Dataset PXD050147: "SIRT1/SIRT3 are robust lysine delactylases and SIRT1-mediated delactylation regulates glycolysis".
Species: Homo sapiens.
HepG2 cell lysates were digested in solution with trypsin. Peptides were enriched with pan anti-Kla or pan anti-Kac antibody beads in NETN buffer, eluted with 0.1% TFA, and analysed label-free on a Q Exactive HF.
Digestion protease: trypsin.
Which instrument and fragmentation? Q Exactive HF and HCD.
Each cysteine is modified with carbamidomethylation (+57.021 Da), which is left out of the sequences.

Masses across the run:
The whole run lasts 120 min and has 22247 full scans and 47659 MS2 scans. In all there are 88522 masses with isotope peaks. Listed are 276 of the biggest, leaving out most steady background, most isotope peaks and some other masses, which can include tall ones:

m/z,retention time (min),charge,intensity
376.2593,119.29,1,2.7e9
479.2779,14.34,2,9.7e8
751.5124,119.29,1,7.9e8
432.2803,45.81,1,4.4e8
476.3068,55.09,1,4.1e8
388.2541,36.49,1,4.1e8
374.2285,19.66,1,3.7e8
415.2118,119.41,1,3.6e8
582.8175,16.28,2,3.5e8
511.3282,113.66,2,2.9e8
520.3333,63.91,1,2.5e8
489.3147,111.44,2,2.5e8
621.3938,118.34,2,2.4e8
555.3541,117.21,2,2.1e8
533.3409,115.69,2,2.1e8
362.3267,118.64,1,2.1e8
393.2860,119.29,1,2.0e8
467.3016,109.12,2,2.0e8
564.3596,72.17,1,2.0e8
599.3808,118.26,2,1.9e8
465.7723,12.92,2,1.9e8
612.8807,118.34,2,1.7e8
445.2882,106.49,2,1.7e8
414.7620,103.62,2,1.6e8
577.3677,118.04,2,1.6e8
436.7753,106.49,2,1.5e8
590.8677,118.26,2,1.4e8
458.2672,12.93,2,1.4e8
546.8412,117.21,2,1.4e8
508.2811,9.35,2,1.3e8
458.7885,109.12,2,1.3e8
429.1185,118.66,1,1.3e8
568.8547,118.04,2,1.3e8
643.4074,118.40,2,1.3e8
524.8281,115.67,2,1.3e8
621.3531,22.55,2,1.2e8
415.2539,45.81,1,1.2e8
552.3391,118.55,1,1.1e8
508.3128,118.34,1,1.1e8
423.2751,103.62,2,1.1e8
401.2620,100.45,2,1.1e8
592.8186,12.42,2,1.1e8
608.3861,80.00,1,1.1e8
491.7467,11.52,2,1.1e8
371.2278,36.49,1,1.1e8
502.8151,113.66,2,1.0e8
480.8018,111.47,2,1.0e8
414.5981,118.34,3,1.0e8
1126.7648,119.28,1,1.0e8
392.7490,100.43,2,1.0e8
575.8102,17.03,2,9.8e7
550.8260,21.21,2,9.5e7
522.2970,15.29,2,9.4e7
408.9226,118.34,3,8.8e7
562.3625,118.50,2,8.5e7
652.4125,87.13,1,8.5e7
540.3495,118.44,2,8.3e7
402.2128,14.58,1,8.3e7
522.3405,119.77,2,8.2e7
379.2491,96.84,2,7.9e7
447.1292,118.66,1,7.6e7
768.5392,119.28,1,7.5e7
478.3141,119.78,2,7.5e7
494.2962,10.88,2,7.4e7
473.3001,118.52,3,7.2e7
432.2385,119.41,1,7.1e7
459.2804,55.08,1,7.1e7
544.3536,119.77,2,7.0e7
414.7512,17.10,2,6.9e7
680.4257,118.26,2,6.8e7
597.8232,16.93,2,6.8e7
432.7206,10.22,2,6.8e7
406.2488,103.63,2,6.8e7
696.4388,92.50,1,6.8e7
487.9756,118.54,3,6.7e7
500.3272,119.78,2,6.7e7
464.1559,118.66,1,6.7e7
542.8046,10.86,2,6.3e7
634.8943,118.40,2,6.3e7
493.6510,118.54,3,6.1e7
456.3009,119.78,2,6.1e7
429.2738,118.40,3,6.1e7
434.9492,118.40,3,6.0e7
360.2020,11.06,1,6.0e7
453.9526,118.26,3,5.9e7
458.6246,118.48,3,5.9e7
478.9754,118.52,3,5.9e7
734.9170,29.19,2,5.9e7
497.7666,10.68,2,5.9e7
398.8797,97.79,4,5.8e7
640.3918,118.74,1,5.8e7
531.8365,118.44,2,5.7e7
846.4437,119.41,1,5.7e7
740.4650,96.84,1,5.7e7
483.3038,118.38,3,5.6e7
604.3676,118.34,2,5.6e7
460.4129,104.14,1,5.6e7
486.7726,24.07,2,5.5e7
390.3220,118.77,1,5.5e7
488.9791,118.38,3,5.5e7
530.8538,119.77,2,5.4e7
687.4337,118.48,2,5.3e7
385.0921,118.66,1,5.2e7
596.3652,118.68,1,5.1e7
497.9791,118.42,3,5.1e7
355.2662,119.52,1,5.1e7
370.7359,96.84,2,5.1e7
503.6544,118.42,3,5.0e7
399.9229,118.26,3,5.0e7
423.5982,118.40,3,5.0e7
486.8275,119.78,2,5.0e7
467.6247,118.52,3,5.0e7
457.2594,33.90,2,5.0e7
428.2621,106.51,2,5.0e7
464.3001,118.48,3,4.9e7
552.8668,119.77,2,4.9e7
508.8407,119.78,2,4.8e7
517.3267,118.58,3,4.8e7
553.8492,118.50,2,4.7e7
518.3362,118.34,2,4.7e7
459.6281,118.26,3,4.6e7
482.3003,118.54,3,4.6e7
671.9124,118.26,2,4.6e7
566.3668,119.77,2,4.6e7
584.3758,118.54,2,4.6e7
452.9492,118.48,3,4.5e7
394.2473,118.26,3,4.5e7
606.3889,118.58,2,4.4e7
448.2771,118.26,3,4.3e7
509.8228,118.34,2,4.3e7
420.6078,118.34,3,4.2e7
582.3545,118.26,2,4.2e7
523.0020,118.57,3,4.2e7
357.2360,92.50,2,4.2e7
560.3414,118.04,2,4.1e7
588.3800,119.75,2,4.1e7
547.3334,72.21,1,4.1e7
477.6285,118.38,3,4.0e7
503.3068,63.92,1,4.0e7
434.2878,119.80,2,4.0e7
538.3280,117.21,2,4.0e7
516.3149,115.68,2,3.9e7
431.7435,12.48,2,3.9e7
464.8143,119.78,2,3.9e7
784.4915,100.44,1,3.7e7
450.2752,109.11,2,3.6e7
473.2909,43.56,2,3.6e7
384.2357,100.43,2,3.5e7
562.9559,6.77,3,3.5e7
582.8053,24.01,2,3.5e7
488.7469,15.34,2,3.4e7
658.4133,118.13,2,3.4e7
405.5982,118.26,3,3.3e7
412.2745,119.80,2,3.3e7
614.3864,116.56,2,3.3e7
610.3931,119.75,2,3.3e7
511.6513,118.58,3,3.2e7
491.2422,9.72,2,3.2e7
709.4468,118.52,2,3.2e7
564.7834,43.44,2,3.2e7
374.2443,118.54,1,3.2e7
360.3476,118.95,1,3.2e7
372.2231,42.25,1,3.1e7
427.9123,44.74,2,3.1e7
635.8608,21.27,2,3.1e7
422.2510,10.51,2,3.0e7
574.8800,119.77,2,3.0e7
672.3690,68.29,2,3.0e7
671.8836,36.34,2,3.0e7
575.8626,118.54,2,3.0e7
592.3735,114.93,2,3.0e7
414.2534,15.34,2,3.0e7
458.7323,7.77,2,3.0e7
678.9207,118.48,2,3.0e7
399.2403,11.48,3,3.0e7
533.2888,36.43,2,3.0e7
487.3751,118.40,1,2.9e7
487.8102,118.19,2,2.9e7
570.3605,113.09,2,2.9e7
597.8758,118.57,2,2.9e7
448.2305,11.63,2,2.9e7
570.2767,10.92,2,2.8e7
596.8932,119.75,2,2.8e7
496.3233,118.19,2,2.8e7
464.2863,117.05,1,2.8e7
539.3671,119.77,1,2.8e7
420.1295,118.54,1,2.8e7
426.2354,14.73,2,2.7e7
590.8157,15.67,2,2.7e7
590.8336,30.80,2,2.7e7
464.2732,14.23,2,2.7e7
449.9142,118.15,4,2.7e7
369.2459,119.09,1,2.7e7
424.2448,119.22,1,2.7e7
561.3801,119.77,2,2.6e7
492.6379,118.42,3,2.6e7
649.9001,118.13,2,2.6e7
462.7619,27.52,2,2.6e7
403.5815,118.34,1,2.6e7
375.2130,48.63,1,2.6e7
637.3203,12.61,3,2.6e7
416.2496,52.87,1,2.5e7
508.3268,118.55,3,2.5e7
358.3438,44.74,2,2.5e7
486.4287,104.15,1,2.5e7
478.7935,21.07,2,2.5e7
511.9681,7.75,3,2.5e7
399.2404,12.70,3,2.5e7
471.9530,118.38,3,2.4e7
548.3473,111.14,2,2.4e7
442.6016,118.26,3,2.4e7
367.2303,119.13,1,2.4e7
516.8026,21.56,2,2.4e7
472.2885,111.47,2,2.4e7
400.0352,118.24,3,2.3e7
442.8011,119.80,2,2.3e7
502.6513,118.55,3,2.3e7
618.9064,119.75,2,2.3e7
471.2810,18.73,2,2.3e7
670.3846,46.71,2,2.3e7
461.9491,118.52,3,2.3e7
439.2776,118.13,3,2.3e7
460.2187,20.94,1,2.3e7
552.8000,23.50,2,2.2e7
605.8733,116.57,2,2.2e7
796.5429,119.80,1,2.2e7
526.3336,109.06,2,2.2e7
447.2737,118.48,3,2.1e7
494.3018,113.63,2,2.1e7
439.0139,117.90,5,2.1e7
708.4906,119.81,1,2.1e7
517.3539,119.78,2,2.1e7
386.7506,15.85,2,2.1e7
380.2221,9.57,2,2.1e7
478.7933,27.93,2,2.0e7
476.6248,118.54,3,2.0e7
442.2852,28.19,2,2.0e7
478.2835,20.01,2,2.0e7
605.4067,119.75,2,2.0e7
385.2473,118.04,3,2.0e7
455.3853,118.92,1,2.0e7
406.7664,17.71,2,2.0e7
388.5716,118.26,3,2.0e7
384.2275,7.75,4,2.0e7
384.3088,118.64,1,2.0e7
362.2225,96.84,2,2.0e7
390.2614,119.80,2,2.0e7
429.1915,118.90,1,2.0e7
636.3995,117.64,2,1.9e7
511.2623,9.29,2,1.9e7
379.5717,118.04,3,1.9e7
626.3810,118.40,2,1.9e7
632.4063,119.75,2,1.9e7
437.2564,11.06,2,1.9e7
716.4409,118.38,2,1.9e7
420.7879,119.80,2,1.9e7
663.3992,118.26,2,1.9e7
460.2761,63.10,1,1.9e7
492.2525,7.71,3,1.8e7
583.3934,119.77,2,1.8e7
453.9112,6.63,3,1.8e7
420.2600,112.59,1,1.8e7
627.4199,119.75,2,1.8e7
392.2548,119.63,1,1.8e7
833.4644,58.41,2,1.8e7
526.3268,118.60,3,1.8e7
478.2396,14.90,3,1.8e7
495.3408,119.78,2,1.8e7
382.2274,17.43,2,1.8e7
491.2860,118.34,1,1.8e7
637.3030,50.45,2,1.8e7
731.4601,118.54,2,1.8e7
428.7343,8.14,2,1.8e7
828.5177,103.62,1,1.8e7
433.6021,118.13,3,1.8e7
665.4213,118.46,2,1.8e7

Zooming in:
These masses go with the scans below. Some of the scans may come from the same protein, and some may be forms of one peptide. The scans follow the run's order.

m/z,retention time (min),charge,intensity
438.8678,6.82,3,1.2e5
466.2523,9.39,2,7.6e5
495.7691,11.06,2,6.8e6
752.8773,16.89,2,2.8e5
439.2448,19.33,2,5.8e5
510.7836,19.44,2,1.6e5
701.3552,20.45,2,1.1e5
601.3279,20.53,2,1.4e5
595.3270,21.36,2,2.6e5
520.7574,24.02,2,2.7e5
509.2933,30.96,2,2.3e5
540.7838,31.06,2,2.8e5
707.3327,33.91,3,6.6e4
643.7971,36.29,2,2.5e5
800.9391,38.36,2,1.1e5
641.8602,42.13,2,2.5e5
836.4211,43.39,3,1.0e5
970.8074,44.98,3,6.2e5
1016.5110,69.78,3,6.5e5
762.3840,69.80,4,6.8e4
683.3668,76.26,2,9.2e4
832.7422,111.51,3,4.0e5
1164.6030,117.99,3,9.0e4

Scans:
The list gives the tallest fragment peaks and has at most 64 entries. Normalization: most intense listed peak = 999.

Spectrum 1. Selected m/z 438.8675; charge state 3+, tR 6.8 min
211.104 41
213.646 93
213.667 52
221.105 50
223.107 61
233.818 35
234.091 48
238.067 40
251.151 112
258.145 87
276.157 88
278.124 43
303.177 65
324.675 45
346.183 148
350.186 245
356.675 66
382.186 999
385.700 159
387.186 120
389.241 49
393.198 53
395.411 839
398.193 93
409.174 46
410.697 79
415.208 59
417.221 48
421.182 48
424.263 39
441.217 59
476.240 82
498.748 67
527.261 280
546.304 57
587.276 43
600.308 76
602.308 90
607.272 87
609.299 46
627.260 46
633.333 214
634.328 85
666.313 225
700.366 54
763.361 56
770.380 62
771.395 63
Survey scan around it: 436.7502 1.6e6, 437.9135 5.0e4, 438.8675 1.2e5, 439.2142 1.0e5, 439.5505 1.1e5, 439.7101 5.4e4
Peak annotations: y4 346.183, y5 +K(lac) 546.304, y6 +S 633.333, y7 +H 770.380, y7++ 385.700, y9++ +PE 498.748, y10++ +G 527.261, y11++ +C 607.272, y8-H2O++ 441.217, a2 234.091, internal GPEH 421.182
Top hit: TCGPEHSK(lac)GGGR
Confidence in the match: 90%
Source protein: Opioid growth factor receptor (OGFR, Q9NZT2)

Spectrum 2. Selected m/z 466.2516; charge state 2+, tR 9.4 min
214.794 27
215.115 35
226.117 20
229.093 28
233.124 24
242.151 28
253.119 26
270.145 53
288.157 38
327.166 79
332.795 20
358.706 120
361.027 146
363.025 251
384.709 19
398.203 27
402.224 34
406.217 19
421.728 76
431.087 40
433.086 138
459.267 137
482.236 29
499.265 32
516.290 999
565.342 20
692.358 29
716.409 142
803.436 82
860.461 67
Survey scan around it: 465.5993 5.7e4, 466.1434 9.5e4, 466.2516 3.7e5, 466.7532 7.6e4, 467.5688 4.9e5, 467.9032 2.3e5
Peak annotations: y4 459.267, y5 +G 516.290, y6 +K(lac) 716.409, y6++ 358.706, y7 +S 803.436, y7++ 402.224, y8 +G 860.461, y5-NH3 499.265, y8-H2O++ 421.728, b4-H2O 398.203, internal GGN 229.093, internal SK(lac)-H2O 270.145, internal SK(lac) 288.157
Top hit: AGSK(lac)GGNLR
Confidence in the match: 75%
Source protein: Leucine-rich repeat-containing protein 59 (LRRC59, Q96AG4), if the peptide is right

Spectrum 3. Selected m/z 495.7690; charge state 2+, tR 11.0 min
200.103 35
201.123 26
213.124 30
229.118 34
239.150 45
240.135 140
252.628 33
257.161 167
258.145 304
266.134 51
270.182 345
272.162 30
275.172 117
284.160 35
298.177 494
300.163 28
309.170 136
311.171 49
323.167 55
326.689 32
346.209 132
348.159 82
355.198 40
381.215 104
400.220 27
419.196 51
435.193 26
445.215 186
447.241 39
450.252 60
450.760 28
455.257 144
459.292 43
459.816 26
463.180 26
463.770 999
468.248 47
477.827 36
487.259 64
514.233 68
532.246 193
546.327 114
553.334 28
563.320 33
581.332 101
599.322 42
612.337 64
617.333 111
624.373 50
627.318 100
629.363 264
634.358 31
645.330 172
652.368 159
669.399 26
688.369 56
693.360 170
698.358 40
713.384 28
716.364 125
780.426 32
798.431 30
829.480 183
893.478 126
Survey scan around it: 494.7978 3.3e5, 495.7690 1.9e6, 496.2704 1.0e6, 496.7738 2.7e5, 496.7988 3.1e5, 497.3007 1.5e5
Peak annotations: y2 +QK 275.172, y3 +A 346.209, y4 +L 459.292, y5 +S 546.327, y6 +M(ox) 693.360, y7 +K(lac) 893.478, y7++ 447.241, b2 +PK(lac) 298.177, b3 +M(ox) 445.215, b4 +S 532.246, b5 +L 645.330, b5++ 323.167, b6 +A 716.364, y2-H2O 257.161, y2-NH3 258.145, y6-CH4SO 629.363, y7-CH4SO 829.480, b3-CH4SO 381.215, b4-CH4SO 468.248, b4-H2O 514.233, b5-CH4SO 581.332, b5-H2O 627.318, b6-CH4SO 652.368, b6-H2O 698.358, b7-CH4SO 780.426, a2 270.182, a5 617.333, a6 688.369, p-CH4SO++ 463.770, p-NH3++ 487.259, internal AQ 200.103, internal SL 201.123, internal SLA 272.162, internal K(lac)M(ox) 348.159, internal SLAQ 400.220, internal M(ox)SLA 419.196, internal K(lac)M(ox)S 435.193
Top hit: PK(lac)M(ox)SLAQK
Confidence in the match: 90%
Source protein: Large ribosomal subunit protein uL18 (RPL5, P46777)

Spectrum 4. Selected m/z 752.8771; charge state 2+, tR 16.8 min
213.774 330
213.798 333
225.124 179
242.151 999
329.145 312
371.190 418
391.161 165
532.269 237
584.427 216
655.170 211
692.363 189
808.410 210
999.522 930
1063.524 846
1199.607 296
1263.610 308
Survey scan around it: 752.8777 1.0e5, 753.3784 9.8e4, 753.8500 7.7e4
Peak annotations: y6 808.410, y9 +PSA 1063.524, y9++ 532.269, y11 +EA 1263.610, b2 +LQ 242.151, b3 +E 371.190, y9-CH4SO 999.522, y11-CH4SO 1199.607, b2-NH3 225.124
Top hit: LQEAPSAASQM(ox)K(lac)R
Confidence in the match: 35%
Source protein: Protein PRRC2B (PRRC2B, Q5JSZ5), if the peptide is right

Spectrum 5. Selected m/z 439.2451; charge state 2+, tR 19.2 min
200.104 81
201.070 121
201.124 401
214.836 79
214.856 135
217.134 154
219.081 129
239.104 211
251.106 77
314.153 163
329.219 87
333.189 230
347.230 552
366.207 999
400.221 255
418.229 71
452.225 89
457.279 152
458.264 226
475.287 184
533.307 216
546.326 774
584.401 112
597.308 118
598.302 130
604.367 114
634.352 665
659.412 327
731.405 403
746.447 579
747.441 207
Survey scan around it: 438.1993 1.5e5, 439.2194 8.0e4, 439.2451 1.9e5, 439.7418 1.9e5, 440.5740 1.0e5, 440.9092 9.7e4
Peak annotations: y2 +K(lac)K 347.230, y3 +Q 475.287, y4 +A 546.326, y5 +L 659.412, y6 +S 746.447, b2 +MS 219.081, y2-H2O 329.219, y3-H2O 457.279, y3-NH3 458.264, b2-H2O 201.070, b3-H2O 314.153, internal AQK(lac) 400.221
Top hit: MSLAQK(lac)K
Confidence in the match: 80%
Alternatives: MSLAQKK(lac) (prob. 10%)
Source protein: Large ribosomal subunit protein uL18 (RPL5, P46777)

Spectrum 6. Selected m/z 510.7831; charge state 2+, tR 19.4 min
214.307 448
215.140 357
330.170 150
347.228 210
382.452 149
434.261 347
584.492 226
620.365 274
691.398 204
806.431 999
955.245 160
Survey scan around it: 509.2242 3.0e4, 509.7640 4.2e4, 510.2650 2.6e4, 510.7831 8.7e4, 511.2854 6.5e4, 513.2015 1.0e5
Peak annotations: y2 +K(lac)K 347.228, y3 +S 434.261, y5 +SV 620.365, y6 +A 691.398, y7 +D 806.431, b2 +TI 215.140, b3 +D 330.170
Top hit: TIDASVSK(lac)K
Confidence in the match: 80%
Alternatives: TIDASVSKK(lac) (prob. 5%)
Source protein: Activating transcription factor 7-interacting protein 1 (ATF7IP, Q6VMQ6)

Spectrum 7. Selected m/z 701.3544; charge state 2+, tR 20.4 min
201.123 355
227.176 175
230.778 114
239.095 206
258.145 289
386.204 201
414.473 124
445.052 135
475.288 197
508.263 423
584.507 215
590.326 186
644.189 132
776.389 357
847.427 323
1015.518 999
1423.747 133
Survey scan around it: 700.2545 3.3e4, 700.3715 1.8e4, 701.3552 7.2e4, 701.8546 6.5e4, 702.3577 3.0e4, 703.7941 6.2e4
Peak annotations: y5 590.326, y7 +GE 776.389, y8 +A 847.427, y10 +PA 1015.518, y10++ 508.263, b2 +SL 201.123, b3 +G 258.145
Top hit: SLGEPAAGEGSAK(lac)R
Confidence in the match: 35%
Source protein: Ribonuclease P protein subunit p25 (RPP25, Q9BUL9), if the peptide is right

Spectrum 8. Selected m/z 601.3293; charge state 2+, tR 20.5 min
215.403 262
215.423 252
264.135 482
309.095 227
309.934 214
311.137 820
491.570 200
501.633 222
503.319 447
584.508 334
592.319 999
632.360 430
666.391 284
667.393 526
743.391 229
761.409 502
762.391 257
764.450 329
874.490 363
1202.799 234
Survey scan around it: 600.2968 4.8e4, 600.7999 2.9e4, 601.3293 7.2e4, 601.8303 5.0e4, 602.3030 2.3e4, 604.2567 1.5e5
Peak annotations: y4 503.319, y5 +E 632.360, y6 +E 761.409, y7 +L 874.490, y6-H2O 743.391, b3-NH3 311.137, p-H2O++ 592.319
Top hit: QAQLEEGK(lac)VK
Confidence in the match: 35%
Source protein: Pre-mRNA-splicing factor ISY1 homolog (ISY1, Q9ULR0), if the peptide is right

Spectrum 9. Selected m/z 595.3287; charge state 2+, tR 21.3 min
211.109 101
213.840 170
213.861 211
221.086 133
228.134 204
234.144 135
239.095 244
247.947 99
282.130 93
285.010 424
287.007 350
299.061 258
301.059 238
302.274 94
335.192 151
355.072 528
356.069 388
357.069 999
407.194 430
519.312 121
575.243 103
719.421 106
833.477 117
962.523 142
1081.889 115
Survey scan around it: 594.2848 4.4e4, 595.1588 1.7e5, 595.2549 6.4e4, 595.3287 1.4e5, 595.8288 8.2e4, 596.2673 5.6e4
Peak annotations: y2 +SK 234.144, y3 +T 335.192, y5 +AL 519.312, y6 +K(lac) 719.421, y7 +N 833.477, y8 +E 962.523, b2 +LN 228.134, b2-NH3 211.109
Top hit: LNENK(lac)ALTSK
Confidence in the match: 90%
Source protein: Cysteine-rich PDZ-binding protein (CRIPT, Q9P021)

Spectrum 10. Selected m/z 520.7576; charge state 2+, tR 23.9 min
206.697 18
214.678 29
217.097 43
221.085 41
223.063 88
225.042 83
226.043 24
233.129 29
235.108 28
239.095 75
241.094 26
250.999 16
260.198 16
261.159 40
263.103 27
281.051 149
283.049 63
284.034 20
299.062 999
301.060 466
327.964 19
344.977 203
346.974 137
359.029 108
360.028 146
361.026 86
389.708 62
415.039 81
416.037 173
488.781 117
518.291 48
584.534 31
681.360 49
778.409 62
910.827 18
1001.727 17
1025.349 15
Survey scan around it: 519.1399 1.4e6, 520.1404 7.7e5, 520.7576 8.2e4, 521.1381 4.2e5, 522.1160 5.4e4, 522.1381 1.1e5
Peak annotations: y2 +NK 261.159, y4 +GK(lac) 518.291, y5 +Y 681.360, y6 +P 778.409, y6++ 389.708, b2 +FD 263.103, a2 235.108
Top hit: FDPYGK(lac)NK
Confidence in the match: 35%
Source protein: Cysteine-rich PDZ-binding protein (CRIPT, Q9P021), if the peptide is right

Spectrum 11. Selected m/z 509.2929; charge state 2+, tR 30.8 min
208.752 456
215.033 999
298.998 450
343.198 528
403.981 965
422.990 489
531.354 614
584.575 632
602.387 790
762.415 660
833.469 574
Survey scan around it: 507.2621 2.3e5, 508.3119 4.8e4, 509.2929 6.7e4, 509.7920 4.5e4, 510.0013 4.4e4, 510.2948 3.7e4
Peak annotations: y4 531.354, y5 +A 602.387, y6 +C 762.415, y7 +A 833.469, internal AAK(lac) 343.198
Top hit: LAACAAK(lac)LK
Confidence in the match: 70%
Alternatives: LAACAAKLK(lac) (prob. 15%)
Source protein: Protein PRRC2B (PRRC2B, Q5JSZ5)

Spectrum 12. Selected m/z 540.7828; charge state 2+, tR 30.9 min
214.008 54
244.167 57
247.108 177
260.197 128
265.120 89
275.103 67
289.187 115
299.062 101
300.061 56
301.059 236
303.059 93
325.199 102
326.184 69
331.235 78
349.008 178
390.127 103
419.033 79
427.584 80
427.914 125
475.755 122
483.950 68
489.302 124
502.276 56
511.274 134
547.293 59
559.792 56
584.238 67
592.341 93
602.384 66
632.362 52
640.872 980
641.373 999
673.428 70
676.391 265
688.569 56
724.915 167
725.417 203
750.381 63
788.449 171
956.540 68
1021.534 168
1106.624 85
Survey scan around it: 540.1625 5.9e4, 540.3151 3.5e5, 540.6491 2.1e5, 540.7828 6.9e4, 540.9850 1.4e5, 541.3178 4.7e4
Peak annotations: y3 +AAK 289.187, y4 +K(lac) 489.302, y5 +L 602.384, y6 +A 673.428, y7 +D 788.449, b2-H2O 275.103, b3-H2O 390.127, a2 265.120
Top hit: EYDALK(lac)AAK
Confidence in the match: 40%
Source protein: Leucine-rich repeat-containing protein 59 (LRRC59, Q96AG4), if the peptide is right

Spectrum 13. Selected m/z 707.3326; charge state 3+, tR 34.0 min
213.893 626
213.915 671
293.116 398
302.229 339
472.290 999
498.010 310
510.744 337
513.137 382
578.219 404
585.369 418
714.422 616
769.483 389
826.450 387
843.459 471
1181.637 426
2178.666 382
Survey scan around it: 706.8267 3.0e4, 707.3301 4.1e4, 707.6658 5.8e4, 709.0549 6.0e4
Peak annotations: y3 +PK(lac)R 472.290, y4 +L 585.369, y5 +E 714.422, y6 +E 843.459
Top hit: VASETHSEGSEYEELPK(lac)R
Confidence in the match: 40%
Source protein: Protein PRRC2B (PRRC2B, Q5JSZ5), if the peptide is right

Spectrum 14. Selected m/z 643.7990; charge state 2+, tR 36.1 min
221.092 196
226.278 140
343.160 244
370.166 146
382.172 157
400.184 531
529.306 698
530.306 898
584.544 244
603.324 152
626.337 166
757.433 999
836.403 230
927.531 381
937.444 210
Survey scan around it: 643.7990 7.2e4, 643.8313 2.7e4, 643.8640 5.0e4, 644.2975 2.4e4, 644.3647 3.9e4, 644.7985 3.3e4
Peak annotations: y4 529.306, y6 +CF 836.403, y7 +T 937.444, b2 +YG 221.092
Top hit: YGETCFPK(lac)GR
Confidence in the match: 40%
Source protein: Zinc finger protein 24 (ZNF24, P17028), if the peptide is right

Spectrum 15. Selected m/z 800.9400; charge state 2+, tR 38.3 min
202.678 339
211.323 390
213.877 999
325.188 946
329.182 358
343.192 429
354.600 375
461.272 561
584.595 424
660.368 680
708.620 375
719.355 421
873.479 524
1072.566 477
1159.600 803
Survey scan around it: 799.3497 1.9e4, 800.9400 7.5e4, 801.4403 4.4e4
Peak annotations: y3 +K(lac)NK 461.272, y5 +AQ 660.368, y8 +AAA 873.479, y10 +AQ 1072.566, y11 +S 1159.600, b4 343.192, b4-H2O 325.188, internal QK(lac) 329.182
Top hit: ALSAVSAQAAAAQK(lac)NK
Confidence in the match: 35%
Source protein: Transcription initiation factor TFIID subunit 4 (TAF4, O00268), if the peptide is right

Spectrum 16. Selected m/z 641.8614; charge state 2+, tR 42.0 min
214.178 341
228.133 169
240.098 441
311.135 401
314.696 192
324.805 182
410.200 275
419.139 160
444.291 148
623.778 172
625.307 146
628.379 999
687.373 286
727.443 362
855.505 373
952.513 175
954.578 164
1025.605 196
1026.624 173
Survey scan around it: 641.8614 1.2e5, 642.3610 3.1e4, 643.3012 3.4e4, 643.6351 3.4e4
Peak annotations: y5 628.379, y5++ 314.696, y6 +V 727.443, y7 +Q 855.505, y8 +V 954.578, y9 +A 1025.605, b2-H2O 240.098, b3-H2O 311.135, b4-H2O 410.200, internal VQ 228.133
Top hit: EQAVQVPVK(lac)GR
Confidence in the match: 85%
Source protein: Protein PRRC2B (PRRC2B, Q5JSZ5)

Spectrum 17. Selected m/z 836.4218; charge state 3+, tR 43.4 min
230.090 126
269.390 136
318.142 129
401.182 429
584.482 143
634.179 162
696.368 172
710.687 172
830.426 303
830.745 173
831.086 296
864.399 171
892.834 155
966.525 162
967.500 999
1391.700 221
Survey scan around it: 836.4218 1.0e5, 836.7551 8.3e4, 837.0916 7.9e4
Peak annotations: nothing assigned
Top hit: unassigned

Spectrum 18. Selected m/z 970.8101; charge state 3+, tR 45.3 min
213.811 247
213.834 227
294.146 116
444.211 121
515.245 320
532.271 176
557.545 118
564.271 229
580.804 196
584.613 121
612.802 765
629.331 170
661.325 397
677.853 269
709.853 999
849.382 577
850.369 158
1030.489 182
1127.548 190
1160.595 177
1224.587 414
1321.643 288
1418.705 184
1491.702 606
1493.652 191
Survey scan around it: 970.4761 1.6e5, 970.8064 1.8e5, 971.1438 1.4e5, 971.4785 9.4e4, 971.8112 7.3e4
Peak annotations: y2 +M(ox)K 294.146, y9 1030.489, y10 +P 1127.548, y10++ 564.271, y11 +P 1224.587, y11++ 612.802, y12 +P 1321.643, y12++ 661.325, y13 +P 1418.705, y13++ 709.853, b4 444.211, b5 +A 515.245, b15 1491.702, y10-CH4SO++ 532.271, y11-CH4SO 1160.595, y13-CH4SO++ 677.853
Top hit: GADK(lac)AKPPPGGGEQEPPPPPAPQDVEM(ox)K as its M+1 isotope
Confidence in the match: 40%
Source protein: 26S proteasome non-ATPase regulatory subunit 3 (PSMD3, O43242), if the peptide is right

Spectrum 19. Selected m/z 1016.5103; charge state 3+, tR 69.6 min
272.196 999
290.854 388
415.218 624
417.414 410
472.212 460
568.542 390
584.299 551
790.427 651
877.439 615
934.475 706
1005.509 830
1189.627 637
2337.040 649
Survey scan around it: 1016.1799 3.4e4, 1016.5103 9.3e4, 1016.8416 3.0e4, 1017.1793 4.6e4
Peak annotations: y8 790.427, y9 +S 877.439, y10 +G 934.475, y11 +A 1005.509, y13 +AL 1189.627, b3 +K(lac)VD 415.218, a2 272.196
Top hit: K(lac)VDEGAGDSAAVASGGAQTLALAGSPAPSGHPK as its M+1 isotope
Confidence in the match: 40%
Source protein: Opioid growth factor receptor (OGFR, Q9NZT2), if the peptide is right

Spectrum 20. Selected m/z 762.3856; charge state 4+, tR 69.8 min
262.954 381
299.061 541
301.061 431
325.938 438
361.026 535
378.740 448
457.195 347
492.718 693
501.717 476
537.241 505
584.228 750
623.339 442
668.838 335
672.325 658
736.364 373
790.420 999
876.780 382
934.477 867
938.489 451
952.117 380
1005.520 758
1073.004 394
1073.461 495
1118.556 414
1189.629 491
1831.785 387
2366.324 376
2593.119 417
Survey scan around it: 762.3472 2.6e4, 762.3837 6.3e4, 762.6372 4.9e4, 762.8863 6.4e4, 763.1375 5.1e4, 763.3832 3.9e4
Peak annotations: y8 790.420, y10 +GS 934.477, y11 +A 1005.520, y13 +AL 1189.629, b6 672.325, b10++ 501.717, b11 +A 1073.461, b11++ 537.241, b9-H2O++ 457.195, b10-H2O++ 492.718
Top hit: K(lac)VDEGAGDSAAVASGGAQTLALAGSPAPSGHPK
Confidence in the match: 30%
Source protein: Opioid growth factor receptor (OGFR, Q9NZT2), if the peptide is right

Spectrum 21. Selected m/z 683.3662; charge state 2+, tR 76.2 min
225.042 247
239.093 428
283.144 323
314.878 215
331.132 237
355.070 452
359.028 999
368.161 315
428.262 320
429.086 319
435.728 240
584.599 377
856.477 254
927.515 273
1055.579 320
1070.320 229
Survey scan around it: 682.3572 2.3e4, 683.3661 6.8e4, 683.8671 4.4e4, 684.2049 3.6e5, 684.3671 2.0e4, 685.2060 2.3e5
Peak annotations: y4 428.262, y7 +K(lac)DL 856.477, y8 +A 927.515, y10 +GA 1055.579, b3 +YFG 368.161, a2 283.144
Top hit: YFGAAK(lac)DLPGVR
Confidence in the match: 35%
Source protein: Pre-mRNA-splicing factor ISY1 homolog (ISY1, Q9ULR0), if the peptide is right

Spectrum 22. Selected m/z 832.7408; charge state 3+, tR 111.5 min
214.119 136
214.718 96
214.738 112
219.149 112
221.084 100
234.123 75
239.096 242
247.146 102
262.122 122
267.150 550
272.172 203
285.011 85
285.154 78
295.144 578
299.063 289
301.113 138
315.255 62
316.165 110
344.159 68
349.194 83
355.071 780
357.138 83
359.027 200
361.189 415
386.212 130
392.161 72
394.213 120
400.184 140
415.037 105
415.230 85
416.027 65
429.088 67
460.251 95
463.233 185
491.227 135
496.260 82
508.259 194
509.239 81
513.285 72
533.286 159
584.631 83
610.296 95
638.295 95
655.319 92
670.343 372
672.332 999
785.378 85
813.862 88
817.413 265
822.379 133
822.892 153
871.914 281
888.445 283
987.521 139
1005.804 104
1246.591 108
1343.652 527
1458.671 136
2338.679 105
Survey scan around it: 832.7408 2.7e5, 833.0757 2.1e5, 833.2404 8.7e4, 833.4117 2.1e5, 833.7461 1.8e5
Peak annotations: y2 +PR 272.172, y3 +N 386.212, y4 +F 533.286, y4++ 267.150, y5 +H 670.343, y6 +F 817.413, y7 +A 888.445, y8 +V 987.521, y11 +GSD 1246.591, y12 +P 1343.652, y12++ 672.332, y13 +D 1458.671, y15++ +GQ 822.379, y16++ +V 871.914, b2 +FF 295.144, b3 +V 394.213, b4 +N 508.259, b5 +F 655.319, y15-NH3++ 813.862, b4-NH3 491.227, b5-NH3 638.295, internal VN 214.119, internal FV-CO 219.149, internal FV 247.146, internal VGQ 285.154, internal GQD 301.113, internal DPGS 357.138, internal FVN 361.189, internal VGQD 400.184
Top hit: FFVNFVVGQDPGSDVAFHFNPR
Confidence in the match: 99%
Source protein: Galectin-4 (LGALS4, P56470)

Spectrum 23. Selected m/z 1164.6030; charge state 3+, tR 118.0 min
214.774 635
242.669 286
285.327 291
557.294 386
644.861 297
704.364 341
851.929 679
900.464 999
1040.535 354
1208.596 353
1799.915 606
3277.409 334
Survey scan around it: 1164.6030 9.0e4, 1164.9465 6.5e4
Peak annotations: y5 557.294, y6 +F 704.364, y16++ 851.929, y17 +P 1799.915, y17++ 900.464, b9 1040.535, b11 +PA 1208.596
Top hit: K(lac)ILDPNTGEPAPVLSSPPPADVSTFLAFPSPEK as its M+1 isotope
Confidence in the match: 35%
Alternatives: K(lac)ILDPN(deam)TGEPAPVLSSPPPADVSTFLAFPSPEK (prob. 5%)
Source protein: Ran GTPase-activating protein 1 (RANGAP1, P46060), if the peptide is right

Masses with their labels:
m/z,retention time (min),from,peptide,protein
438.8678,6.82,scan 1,TCGPEHSK(lac)GGGR,OGFR
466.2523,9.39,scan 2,AGSK(lac)GGNLR (uncertain),"LRRC59, if the peptide is right"
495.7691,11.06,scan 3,PK(lac)M(ox)SLAQK,RPL5
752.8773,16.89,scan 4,LQEAPSAASQM(ox)K(lac)R (only a guess),"PRRC2B, if the peptide is right"
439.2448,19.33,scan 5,MSLAQK(lac)K (site uncertain),RPL5
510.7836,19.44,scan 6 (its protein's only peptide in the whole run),TIDASVSK(lac)K (site uncertain),ATF7IP (rests on one peptide)
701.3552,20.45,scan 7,SLGEPAAGEGSAK(lac)R (only a guess),"RPP25, if the peptide is right"
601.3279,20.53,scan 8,QAQLEEGK(lac)VK (only a guess),"ISY1, if the peptide is right"
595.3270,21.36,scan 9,LNENK(lac)ALTSK,CRIPT
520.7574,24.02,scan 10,FDPYGK(lac)NK (only a guess),"CRIPT, if the peptide is right"
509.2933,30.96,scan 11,LAACAAK(lac)LK (site uncertain),PRRC2B
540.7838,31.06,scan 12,EYDALK(lac)AAK (only a guess),"LRRC59, if the peptide is right"
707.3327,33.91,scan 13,VASETHSEGSEYEELPK(lac)R (only a guess),"PRRC2B, if the peptide is right"
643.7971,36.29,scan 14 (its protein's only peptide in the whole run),YGETCFPK(lac)GR (only a guess),"ZNF24, if the peptide is right (rests on one peptide)"
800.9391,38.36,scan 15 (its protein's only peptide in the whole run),ALSAVSAQAAAAQK(lac)NK (only a guess),"TAF4, if the peptide is right (rests on one peptide)"
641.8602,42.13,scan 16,EQAVQVPVK(lac)GR,PRRC2B
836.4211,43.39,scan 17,unassigned,-
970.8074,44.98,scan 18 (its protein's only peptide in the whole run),GADK(lac)AKPPPGGGEQEPPPPPAPQDVEM(ox)K as its M+1 isotope (only a guess),"PSMD3, if the peptide is right (rests on one peptide)"
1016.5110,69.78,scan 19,K(lac)VDEGAGDSAAVASGGAQTLALAGSPAPSGHPK as its M+1 isotope (only a guess),"OGFR, if the peptide is right"
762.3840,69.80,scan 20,K(lac)VDEGAGDSAAVASGGAQTLALAGSPAPSGHPK (only a guess),"OGFR, if the peptide is right"
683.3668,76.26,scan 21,YFGAAK(lac)DLPGVR (only a guess),"ISY1, if the peptide is right"
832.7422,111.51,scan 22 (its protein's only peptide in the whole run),FFVNFVVGQDPGSDVAFHFNPR,LGALS4 (rests on one peptide)
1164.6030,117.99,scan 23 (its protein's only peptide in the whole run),K(lac)ILDPNTGEPAPVLSSPPPADVSTFLAFPSPEK as its M+1 isotope (only a guess),"RANGAP1, if the peptide is right (rests on one peptide)"

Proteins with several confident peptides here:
- Scans 3 and 5: 2 peptides of Large ribosomal subunit protein uL18 (RPL5, P46777). These scans cover residues 269-277 of its 297 residues.
- Scans 11 and 16: 2 peptides of Protein PRRC2B (PRRC2B, Q5JSZ5). These scans cover residues 522-530 and 1582-1592 of its 2229 residues. Scans 4 and 13 may belong here too.